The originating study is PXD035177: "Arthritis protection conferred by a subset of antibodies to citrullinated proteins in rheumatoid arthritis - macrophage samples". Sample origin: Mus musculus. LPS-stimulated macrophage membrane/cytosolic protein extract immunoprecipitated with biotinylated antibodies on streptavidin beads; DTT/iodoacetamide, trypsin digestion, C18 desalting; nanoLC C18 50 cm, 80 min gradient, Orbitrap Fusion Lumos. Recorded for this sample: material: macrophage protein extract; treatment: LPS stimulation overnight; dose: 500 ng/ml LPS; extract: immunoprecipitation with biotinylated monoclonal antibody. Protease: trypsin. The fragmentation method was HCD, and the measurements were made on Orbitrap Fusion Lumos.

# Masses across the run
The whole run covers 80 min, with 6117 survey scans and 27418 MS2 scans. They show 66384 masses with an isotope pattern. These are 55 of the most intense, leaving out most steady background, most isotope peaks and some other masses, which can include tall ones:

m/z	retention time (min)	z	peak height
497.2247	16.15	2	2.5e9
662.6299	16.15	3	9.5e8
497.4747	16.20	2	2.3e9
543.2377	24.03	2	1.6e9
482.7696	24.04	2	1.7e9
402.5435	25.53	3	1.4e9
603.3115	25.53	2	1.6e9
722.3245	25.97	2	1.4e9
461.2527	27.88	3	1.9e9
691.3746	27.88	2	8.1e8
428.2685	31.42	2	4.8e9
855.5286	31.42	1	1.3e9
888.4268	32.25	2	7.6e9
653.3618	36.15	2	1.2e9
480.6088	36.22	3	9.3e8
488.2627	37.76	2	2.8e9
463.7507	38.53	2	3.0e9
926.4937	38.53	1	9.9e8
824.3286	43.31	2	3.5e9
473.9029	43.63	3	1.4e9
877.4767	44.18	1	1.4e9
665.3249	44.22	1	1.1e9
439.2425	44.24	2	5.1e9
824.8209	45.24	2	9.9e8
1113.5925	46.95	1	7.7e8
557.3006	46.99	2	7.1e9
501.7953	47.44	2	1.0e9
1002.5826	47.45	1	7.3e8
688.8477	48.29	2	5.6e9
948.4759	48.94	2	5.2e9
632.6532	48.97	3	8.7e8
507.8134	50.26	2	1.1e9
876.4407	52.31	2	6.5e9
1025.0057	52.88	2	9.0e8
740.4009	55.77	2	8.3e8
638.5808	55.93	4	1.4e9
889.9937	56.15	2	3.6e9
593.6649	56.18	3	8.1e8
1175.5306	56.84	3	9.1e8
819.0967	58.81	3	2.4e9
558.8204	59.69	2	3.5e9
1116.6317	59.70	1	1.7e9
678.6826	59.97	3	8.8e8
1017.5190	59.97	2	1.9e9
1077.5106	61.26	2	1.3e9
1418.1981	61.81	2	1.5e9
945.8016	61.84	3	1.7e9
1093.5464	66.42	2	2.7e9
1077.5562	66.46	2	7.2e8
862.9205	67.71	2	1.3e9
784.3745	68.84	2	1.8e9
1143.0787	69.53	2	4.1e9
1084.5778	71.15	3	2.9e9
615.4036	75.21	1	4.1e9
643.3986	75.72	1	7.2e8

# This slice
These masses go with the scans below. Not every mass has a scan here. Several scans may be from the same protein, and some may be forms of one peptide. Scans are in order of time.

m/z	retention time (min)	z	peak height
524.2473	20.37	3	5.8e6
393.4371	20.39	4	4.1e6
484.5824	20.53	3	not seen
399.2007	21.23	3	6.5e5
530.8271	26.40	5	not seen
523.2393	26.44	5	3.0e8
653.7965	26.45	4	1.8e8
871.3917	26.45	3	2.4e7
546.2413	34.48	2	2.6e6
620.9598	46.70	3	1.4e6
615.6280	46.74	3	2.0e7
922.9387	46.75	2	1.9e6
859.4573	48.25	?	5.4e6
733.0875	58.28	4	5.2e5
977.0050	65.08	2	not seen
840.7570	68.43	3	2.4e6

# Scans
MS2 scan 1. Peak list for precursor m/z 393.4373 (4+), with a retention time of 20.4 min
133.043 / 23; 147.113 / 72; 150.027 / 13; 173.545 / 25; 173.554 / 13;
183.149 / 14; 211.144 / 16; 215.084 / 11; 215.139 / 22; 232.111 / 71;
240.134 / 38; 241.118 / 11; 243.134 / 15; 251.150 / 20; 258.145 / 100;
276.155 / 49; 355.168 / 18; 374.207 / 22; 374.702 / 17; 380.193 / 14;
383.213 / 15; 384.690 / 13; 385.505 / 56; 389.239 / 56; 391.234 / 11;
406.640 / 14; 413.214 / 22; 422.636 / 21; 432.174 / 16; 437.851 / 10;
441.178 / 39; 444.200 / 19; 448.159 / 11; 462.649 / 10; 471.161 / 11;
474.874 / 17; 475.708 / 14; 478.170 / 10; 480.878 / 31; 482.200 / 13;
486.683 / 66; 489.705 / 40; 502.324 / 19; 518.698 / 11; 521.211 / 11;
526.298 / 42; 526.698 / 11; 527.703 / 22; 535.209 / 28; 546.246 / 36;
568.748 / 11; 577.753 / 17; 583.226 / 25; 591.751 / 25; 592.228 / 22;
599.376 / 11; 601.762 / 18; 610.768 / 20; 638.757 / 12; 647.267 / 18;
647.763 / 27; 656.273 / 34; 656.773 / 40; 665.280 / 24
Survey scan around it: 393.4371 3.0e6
Rank 1: LKEC[+57.0215]C[+57.0215]DKPLLEK plus a calcium ion in place of two protons (+37.947 Da), site not determined 90%
Annotation: y2-H2O (258.145), y1 (147.113), b7^2+ (486.683), y3 (389.239), y2 (276.155), y10-H2O^2+ iso1 (656.773), y10-H2O^2+ (656.273), b8^2+ (535.209), b9^2+ (591.751), y10^2+ (665.280), imm. C(cam) (133.043), b6^2+ (422.636), y4 (502.324), y5 (599.376), b8-NH3^2+ (526.698), b7-NH3^2+ (478.170)

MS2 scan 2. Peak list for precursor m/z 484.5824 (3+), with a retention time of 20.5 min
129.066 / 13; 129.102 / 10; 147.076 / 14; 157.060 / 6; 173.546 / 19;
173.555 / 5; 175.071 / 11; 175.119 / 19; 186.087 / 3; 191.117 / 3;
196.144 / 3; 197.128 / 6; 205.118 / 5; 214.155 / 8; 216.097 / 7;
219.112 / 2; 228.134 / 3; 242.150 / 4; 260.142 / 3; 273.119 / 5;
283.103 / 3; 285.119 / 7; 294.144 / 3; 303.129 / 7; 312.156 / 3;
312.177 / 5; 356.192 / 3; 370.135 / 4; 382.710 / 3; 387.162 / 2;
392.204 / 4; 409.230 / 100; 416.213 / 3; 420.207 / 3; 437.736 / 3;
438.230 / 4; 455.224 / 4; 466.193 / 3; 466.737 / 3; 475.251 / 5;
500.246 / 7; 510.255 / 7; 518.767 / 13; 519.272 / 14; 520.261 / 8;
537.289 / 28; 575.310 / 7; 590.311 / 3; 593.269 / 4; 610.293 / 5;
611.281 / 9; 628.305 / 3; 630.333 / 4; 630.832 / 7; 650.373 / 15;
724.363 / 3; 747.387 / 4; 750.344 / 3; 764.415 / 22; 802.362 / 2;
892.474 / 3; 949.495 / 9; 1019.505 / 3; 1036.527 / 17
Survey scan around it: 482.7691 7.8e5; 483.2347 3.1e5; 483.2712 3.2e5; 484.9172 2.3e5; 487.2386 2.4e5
Rank 1: SSQISGQNLQPHR 99%
Annotation: y3 (409.230), y4 (537.289), y6 (764.415), y1 (175.119), y9 (1036.527), y5 (650.373), y9^2+ iso1 (519.272), a2 (147.076), y9^2+ (518.767), b2 (175.071), y8 (949.495), int. QI-CO (214.155), y4-NH3 (520.261), y10^2+ (575.310), b3 (303.129), b3-H2O (285.119), int. SQ (216.097), y9-NH3^2+ (510.255), b2-H2O (157.060), int. SGQ (273.119), y3^2+ (205.118), y2 (312.177), y8^2+ (475.251), y3-NH3 (392.204), int. QI (242.150), y6-NH3 (747.387), y11-H2O^2+ (630.333), y7-NH3^2+ (438.230), int. GQ (186.087), int. QNL (356.192), b4 (416.213), y6^2+ (382.710), int. NL (228.134), y7 (892.474), y8-NH3^2+ (466.737), y9-NH3 (1019.505), b8 (802.362), int. SGQN (387.162)

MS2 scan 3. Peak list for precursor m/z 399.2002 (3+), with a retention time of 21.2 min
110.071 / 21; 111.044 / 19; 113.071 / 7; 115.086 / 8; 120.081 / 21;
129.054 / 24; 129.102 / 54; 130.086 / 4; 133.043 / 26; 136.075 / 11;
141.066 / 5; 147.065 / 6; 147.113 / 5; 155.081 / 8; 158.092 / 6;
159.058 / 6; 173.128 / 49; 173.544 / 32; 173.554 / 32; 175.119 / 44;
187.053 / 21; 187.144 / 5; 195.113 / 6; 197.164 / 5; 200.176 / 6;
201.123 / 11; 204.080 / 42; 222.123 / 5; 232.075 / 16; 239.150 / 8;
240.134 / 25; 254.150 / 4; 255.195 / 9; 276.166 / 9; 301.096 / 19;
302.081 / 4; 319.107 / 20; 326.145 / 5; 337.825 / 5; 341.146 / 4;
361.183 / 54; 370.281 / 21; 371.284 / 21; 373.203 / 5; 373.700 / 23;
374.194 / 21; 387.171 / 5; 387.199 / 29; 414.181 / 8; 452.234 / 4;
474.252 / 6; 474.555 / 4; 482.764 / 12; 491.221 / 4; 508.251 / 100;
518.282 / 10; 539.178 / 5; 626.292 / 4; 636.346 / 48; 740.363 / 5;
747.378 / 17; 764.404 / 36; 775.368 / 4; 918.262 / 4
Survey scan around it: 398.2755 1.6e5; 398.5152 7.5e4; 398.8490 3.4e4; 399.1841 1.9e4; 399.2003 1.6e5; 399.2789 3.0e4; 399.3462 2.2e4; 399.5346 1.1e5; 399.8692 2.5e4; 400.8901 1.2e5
Rank 1: C[+57.0215]ASIQKFGER 50% / C[+57.0215]ASLQKFGER 50%
Leucine and isoleucine cannot be told apart here.
Annotation for the first candidate: y4 (508.251), y3 (361.183), int. SI-CO (173.128), y5 (636.346), y1 (175.119), a2 (204.080), y6 (764.404), a1 (133.043), y6-H2O^2+ (373.700), y6-NH3^2+ (374.194), imm. F (120.081), b3 (319.107), b3-H2O (301.096), y6-NH3 (747.378), b2 (232.075), y8^2+ (482.764), int. SI (201.123), y9^2+ (518.282), b4-H2O (414.181), y1-NH3 (158.092), y8-NH3^2+ (474.252), y4-NH3 (491.221)

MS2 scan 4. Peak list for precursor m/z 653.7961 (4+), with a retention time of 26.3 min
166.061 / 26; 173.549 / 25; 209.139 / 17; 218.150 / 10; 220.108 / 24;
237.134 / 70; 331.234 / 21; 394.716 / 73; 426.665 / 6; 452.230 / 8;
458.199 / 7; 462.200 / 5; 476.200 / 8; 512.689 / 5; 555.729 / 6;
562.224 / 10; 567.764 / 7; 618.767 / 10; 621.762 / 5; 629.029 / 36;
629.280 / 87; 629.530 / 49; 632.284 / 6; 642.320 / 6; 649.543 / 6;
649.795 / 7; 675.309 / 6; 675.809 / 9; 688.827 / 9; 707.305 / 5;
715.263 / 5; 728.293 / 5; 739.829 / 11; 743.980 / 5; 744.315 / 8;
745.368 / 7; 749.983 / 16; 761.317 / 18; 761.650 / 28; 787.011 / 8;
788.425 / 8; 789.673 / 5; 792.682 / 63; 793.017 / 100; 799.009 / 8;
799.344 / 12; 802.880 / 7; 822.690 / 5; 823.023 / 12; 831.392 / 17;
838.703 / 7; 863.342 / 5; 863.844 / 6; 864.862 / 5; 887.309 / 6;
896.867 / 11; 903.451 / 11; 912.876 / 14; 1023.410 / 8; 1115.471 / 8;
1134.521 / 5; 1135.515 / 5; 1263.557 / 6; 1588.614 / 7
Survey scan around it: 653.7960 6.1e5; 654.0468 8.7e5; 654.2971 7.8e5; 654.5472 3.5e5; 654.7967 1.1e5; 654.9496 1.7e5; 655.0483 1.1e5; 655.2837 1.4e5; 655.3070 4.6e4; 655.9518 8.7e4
Rank 1: VHKEC[+57.0215]C[+57.0215]HGDLLEC[+57.0215]ADDRADLAK 99%
Annotation: y20^3+ iso1 (793.017), y21^4+ iso1 (629.280), y7^2+ (394.716), b2 (237.134), y20^3+ (792.682), y21^4+ iso2 (629.530), y21^4+ (629.029), b19^3+ iso1 (761.650), y3 (331.234), b19^3+ (761.317), y15^2+ (831.392), a2 (209.139), y19^3+ (749.983), b15^2+ (912.876), b21^3+ iso1 (823.023), b20^3+ iso1 (799.344), y8 (903.451), b12^2+ (739.829), b10^2+ (618.767), b9^2+ (562.224), y2 (218.150), y12^2+ (688.827), b11^2+ iso1 (675.809), y19-H2O^2+ (1115.471), b7^2+ (476.200), y8^2+ (452.230), y7 (788.425), b20^3+ (799.009), y10^2+ (567.764), y13^2+ (745.368), y14^2+ (802.880), int. ADDR (458.199), precursor-NH3^4+ iso1 (649.795), precursor-NH3^4+ (649.543), b11^2+ (675.309), y11^2+ (632.284), y11 (1263.557), b21^3+ (822.690), y10 iso1 (1135.515), y10 (1134.521)

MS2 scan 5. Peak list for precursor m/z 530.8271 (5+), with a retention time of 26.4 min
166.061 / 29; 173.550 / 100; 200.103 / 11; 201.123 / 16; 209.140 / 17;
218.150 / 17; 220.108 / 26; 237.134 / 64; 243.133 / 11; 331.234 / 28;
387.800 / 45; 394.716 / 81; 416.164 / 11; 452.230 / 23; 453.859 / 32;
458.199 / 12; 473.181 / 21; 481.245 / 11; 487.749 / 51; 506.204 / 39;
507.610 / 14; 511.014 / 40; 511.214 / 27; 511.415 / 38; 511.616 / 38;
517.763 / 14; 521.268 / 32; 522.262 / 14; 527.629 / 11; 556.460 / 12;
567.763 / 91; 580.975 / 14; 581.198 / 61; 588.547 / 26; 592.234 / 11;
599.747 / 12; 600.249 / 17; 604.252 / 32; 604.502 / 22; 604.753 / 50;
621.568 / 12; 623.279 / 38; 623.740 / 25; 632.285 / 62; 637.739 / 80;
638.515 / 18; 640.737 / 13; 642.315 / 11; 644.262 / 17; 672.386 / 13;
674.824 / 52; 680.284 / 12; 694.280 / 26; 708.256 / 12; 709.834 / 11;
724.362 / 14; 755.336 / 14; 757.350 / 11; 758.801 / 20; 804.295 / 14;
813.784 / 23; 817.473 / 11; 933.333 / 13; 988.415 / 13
Rank 1: VHKEC[+57.0215]C[+57.0215]HGDLLEC[+57.0215]ADDRADLAK, carrying a calcium ion in place of two protons (+37.947 Da) at an undetermined site 40% / none of these 60%
Annotation: y10^2+ (567.763), y7^2+ (394.716), b10^2+ (637.739), b2 (237.134), y11^2+ (632.285), b9^2+ (581.198), y9^2+ (487.749), b9^3+ (387.800), y21^5+ (511.014), b12^3+ (506.204), y21^5+ iso3 (511.616), y21^5+ iso2 (511.415), y11-H2O^2+ (623.279), y3 (331.234), y21^5+ iso1 (511.214), b11^2+ (694.280), y8^2+ (452.230), b12^2+ (758.801), a2 (209.140), y2 (218.150), y2-NH3 (201.123), int. ADDR (458.199), b15^3+ (621.568), int. LE (243.133)

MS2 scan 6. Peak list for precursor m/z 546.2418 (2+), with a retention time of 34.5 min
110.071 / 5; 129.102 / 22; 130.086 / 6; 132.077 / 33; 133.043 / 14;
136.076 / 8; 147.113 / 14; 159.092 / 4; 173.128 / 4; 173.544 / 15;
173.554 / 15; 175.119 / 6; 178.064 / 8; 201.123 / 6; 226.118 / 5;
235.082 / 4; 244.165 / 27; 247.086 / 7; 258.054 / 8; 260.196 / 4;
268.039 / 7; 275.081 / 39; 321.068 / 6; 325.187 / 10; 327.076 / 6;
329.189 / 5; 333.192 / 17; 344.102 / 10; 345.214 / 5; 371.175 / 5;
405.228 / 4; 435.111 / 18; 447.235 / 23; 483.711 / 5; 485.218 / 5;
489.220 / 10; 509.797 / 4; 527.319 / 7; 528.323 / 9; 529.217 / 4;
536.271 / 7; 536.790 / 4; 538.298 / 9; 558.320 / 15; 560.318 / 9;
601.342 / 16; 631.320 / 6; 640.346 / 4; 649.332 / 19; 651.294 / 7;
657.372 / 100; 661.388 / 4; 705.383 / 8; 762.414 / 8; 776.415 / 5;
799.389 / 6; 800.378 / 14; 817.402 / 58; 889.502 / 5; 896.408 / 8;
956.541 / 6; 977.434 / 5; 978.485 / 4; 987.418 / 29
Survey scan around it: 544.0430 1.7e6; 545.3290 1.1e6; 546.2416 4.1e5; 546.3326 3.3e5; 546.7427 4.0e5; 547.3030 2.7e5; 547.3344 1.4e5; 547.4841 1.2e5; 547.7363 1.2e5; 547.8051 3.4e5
Rank 1: NC[+57.0215]C[+57.0215]PLNWK 99%
Annotation: y5 (657.372), y6 (817.402), b2 (275.081), y3 (447.235), y1-H2O (129.102), b3 (435.111), y2 (333.192), y6-NH3 (800.378), y1 (147.113), imm. C(cam) (133.043), int. PLN (325.187), y7^2+ (489.220), y4 (560.318), b2-NH3 (258.054), a2 (247.086), int. C[+57.0215]C[+57.0215] (321.068), y1-NH3 (130.086), y7 (977.434), y5^2+ (329.189), int. C[+57.0215]PLN (485.218), int. C[+57.0215]PL (371.175), y5-NH3 (640.346), imm. W (159.092)

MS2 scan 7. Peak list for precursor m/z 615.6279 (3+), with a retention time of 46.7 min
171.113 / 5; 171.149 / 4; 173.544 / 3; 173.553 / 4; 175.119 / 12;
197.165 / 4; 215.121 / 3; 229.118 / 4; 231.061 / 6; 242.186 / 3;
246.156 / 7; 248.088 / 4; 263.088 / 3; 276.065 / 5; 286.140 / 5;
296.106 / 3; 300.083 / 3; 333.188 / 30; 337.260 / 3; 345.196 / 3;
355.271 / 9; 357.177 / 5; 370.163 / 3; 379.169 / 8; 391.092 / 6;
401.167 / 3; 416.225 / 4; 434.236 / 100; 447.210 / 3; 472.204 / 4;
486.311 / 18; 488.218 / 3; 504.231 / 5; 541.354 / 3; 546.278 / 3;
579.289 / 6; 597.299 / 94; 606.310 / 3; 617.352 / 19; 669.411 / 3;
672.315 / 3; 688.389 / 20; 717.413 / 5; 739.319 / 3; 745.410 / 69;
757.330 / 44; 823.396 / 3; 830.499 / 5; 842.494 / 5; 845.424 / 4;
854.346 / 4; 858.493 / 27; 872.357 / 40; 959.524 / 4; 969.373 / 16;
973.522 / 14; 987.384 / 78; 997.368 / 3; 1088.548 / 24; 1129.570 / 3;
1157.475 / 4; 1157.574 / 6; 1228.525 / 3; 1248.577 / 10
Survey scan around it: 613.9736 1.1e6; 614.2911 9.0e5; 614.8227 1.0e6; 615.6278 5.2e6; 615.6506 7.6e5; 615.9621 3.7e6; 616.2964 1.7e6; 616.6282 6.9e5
Rank 1: KLLMMAGIDDC[+57.0215]YTSAR 99%
Annotation: y4 (434.236), y5 (597.299), y8 (987.384), b7 (745.410), y6 (757.330), y7 (872.357), y3 (333.188), b8 (858.493), b10 (1088.548), b6 (688.389), b5 (617.352), b4 (486.311), y8-H2O (969.373), b9 (973.522), y1 (175.119), b11 (1248.577), b3 (355.271), y6^2+ (379.169), y2 (246.156), int. DDC[+57.0215] (391.092), int. DD (231.061), y5-H2O (579.289), int. GID (286.140), a8 (830.499), int. AGID (357.177), int. GI (171.113), a7 (717.413), int. DC[+57.0215] (276.065), y7-H2O (854.346), int. ID (229.118), y4-H2O (416.225), y6-H2O (739.319), b3-H2O (337.260), int. LMMA (447.210), y11 (1228.525), y6-H2O^2+ (370.163), int. MM (263.088), b2 (242.186), int. GIDD (401.167)

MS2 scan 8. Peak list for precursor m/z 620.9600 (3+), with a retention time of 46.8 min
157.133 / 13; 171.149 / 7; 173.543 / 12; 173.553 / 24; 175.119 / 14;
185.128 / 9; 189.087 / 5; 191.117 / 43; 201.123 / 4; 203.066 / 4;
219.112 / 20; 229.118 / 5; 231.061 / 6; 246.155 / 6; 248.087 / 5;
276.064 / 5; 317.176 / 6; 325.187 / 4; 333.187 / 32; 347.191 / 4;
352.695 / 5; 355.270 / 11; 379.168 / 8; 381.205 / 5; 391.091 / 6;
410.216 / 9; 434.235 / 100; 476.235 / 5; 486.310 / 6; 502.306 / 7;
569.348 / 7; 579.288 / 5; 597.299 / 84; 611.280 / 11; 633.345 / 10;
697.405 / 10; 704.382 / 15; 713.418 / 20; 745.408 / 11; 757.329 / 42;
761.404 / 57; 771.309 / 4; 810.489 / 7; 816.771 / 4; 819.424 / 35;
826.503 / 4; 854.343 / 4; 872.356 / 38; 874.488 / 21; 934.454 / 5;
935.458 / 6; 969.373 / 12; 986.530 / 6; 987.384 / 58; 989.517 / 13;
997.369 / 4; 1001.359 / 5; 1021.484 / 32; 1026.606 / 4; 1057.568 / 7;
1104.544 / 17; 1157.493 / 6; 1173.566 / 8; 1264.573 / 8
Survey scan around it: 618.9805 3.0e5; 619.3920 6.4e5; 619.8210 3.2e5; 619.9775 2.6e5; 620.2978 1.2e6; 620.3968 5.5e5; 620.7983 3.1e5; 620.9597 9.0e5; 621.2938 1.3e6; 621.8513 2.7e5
Relative to scan 7, this peptide measures about 16.00 Da heavier. Recurring here: that scan's y2, y3, y4, y5, y6, y6^2+, y7 and y8. Moved by the same mass: that scan's b5 to 633.345, b6 to 704.382, b7 to 761.404, b8 to 874.488, b9 to 989.517.
Rank 1: KLLMM[+15.9949]AGIDDC[+57.0215]YTSAR 55% / KLLM[+15.9949]MAGIDDC[+57.0215]YTSAR 45%
Positional isomers that this scan does not fully resolve.
Annotation for the first candidate: y4 (434.235), y5 (597.299), y8 (987.384), b7 (761.404), y6 (757.329), y7 (872.356), y3 (333.187), b8 (874.488), b10 (1104.544), b6 (704.382), y1 (175.119), b9 (989.517), y8-H2O (969.373), b3 (355.270), b7-CH4SO (697.405), b5 (633.345), b11 (1264.573), y6^2+ (379.168), b8-CH4SO (810.489), b5-CH4SO (569.348), int. DD (231.061), y2 (246.155), y10 (1157.493), b4 (486.310), b5^2+ (317.176), int. DDC[+57.0215] (391.091), int. DC[+57.0215] (276.064), int. TS (189.087), int. ID (229.118), y5-H2O (579.288), b7^2+ (381.205), b6^2+ (352.695), int. DD-CO (203.066), y7-H2O (854.343), int. ID-CO (201.123)
Another precursor seems to contribute: AFSDPFVEAEK [z=2] - b2 (219.112), y3 (347.191), y4 (476.235), y7 (819.424), y8 (934.454), y9 (1021.484)

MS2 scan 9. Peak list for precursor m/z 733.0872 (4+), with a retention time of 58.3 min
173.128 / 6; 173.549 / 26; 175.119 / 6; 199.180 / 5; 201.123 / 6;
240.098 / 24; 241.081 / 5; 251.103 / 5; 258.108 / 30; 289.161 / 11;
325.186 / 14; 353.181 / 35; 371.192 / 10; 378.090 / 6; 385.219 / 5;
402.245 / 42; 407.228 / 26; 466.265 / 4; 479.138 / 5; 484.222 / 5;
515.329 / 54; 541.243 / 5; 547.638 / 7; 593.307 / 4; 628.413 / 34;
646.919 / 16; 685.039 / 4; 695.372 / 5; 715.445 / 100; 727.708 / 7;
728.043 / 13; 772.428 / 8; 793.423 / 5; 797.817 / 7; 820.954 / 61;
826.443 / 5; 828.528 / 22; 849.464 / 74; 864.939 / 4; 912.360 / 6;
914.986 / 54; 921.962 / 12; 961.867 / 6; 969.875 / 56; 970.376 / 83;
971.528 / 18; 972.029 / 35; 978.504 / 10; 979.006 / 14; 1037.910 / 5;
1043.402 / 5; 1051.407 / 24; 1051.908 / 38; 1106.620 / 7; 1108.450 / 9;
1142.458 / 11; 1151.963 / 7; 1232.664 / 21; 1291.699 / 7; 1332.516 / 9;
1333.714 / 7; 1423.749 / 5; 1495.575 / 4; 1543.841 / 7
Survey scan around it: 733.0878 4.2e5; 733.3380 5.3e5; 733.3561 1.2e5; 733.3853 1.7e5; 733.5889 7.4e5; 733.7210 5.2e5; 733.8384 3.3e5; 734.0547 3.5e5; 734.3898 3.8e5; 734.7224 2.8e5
Rank 1: [+57.0215]-C[+57.0215]C[+57.0215]TKPESERMPC[+57.0215]TEDYLSLILNR 90%
Annotation: y6 (715.445), b15^2+ iso1 (970.376), b15^2+ (969.875), y4 (515.329), y3 (402.245), b16^2+ iso1 (1051.908), y5 (628.413), b16^2+ (1051.407), y7 (828.528), b15^3+ (646.919), b18-H2O^2+ (1142.458), y2 (289.161), y9 (1106.620), y1 (175.119), b2 (378.090), b14^2+ (912.360), b3 (479.138), y3-NH3 (385.219)

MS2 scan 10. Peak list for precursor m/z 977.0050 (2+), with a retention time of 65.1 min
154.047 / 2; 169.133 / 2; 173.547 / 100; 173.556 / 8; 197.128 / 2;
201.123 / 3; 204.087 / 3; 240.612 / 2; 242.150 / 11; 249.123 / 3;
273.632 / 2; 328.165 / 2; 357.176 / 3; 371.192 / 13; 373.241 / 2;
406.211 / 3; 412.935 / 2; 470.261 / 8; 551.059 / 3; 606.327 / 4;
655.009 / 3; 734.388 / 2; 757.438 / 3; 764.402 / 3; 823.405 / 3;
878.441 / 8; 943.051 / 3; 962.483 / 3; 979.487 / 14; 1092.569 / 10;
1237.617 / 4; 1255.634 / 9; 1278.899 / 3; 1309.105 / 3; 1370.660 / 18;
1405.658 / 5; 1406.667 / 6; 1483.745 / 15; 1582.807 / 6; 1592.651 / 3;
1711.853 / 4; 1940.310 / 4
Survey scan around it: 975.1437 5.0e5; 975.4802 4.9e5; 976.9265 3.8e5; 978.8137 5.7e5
Rank 1: LQEVLDYLTNSASLQMK 99%
Annotation: y12 (1370.660), y13 (1483.745), y9 (979.487), b3 (371.192), b2 (242.150), y10 (1092.569), y11 (1255.634), y8 (878.441), b4 (470.261), y14 (1582.807), y11-H2O (1237.617), y5 (606.327), y15 (1711.853), int. SL (201.123), y7 (764.402), y3 (406.211), int. QEV (357.176)

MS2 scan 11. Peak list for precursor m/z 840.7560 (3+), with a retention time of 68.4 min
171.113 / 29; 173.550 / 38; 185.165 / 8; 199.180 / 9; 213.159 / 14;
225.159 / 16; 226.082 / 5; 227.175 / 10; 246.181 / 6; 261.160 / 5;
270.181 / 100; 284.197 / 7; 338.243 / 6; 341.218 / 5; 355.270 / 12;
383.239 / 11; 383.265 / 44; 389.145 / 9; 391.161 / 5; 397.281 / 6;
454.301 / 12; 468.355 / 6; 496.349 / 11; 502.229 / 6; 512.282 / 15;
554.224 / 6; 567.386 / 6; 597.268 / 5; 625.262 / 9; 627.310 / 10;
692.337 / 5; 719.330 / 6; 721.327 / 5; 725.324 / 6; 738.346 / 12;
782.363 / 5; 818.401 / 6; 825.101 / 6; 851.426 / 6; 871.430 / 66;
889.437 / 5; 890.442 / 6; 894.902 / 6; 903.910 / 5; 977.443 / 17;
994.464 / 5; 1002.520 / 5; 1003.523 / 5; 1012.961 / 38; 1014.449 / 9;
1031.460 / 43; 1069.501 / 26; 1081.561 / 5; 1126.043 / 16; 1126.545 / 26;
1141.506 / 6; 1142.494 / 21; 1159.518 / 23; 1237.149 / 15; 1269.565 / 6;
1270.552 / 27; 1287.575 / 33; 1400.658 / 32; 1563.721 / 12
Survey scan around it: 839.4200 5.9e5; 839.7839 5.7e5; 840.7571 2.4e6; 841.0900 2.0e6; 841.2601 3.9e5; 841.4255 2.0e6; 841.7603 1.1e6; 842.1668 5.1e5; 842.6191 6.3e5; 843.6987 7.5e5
Rank 1: GLVLIAFS[+27.9949]QYLQQC[+57.0215]PFDEHVK 90%
Annotation: b3 (270.181), y7 (871.430), b4 (383.265), y8 (1031.460), y16^2+ (1012.961), y10 (1287.575), y11 (1400.658), b2 (171.113), y10-NH3 (1270.552), y17^2+ (1069.501), y18^2+ iso1 (1126.545), y9 (1159.518), y9-NH3 (1142.494), y15^2+ (977.443), y18^2+ (1126.043), y4 (512.282), int. LV (213.159), a4 (355.270), y12 (1563.721), y3 (383.239), b5 (496.349), y5 (627.310), int. LI (227.175), int. LI-CO (199.180), int. LV-CO (185.165), int. PFDEHV (725.324), y14-H2O^2+ (894.902), a5 (468.355), int. VLIA (397.281), y10-H2O (1269.565), y2 (246.181), y9-H2O (1141.506), int. FS[+27.9949]QY (554.224), b6 (567.386), int. FS[+27.9949]Q (391.161), y12^2+ (782.363), y14^2+ (903.910)

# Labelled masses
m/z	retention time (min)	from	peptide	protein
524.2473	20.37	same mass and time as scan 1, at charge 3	LKEC[+57.0215]C[+57.0215]DKPLLEK with a calcium ion in place of two protons (+37.947 Da); the site is not settled	ALB of Bos taurus, a contaminant
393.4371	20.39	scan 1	LKEC[+57.0215]C[+57.0215]DKPLLEK with a calcium ion in place of two protons (+37.947 Da) (unlocalised)	ALB of Bos taurus, a contaminant
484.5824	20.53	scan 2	SSQISGQNLQPHR	Clec4e
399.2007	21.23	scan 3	C[+57.0215]ASIQKFGER (I or L uncertain)	ALB of Bos taurus, a contaminant
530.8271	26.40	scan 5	VHKEC[+57.0215]C[+57.0215]HGDLLEC[+57.0215]ADDRADLAK with a calcium ion in place of two protons (+37.947 Da) (unlocalised) (only a guess)	ALB of Bos taurus, a contaminant, if the peptide is right
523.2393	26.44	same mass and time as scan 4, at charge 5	VHKEC[+57.0215]C[+57.0215]HGDLLEC[+57.0215]ADDRADLAK	ALB of Bos taurus, a contaminant
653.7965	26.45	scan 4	VHKEC[+57.0215]C[+57.0215]HGDLLEC[+57.0215]ADDRADLAK	ALB of Bos taurus, a contaminant
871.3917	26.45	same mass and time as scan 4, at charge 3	VHKEC[+57.0215]C[+57.0215]HGDLLEC[+57.0215]ADDRADLAK	ALB of Bos taurus, a contaminant
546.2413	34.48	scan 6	NC[+57.0215]C[+57.0215]PLNWK	Clec4e
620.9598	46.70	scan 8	KLLMM[+15.9949]AGIDDC[+57.0215]YTSAR (site uncertain)	Rps2
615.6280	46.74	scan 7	KLLMMAGIDDC[+57.0215]YTSAR	Rps2
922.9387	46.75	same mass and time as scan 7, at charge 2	KLLMMAGIDDC[+57.0215]YTSAR	Rps2
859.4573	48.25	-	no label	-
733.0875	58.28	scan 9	[+57.0215]-C[+57.0215]C[+57.0215]TKPESERMPC[+57.0215]TEDYLSLILNR	ALB of Bos taurus, a contaminant
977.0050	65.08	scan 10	LQEVLDYLTNSASLQMK	Uba3
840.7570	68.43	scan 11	GLVLIAFS[+27.9949]QYLQQC[+57.0215]PFDEHVK	ALB of Bos taurus, a contaminant

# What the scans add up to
- Scans 1, 3, 4, 9 and 11: 5 peptides of Albumin (ALB, P02769, Bos taurus), a common contaminant. These scans cover residues 45-65, 223-232, 264-285, 298-309 and 460-482 of its 607 residues. Scan 5 may belong here too.
- Scans 2 and 6: 2 peptides of C-type lectin domain family 4 member E (Clec4e, Q9R0Q8). These scans cover residues 49-61 and 78-85 of its 214 residues.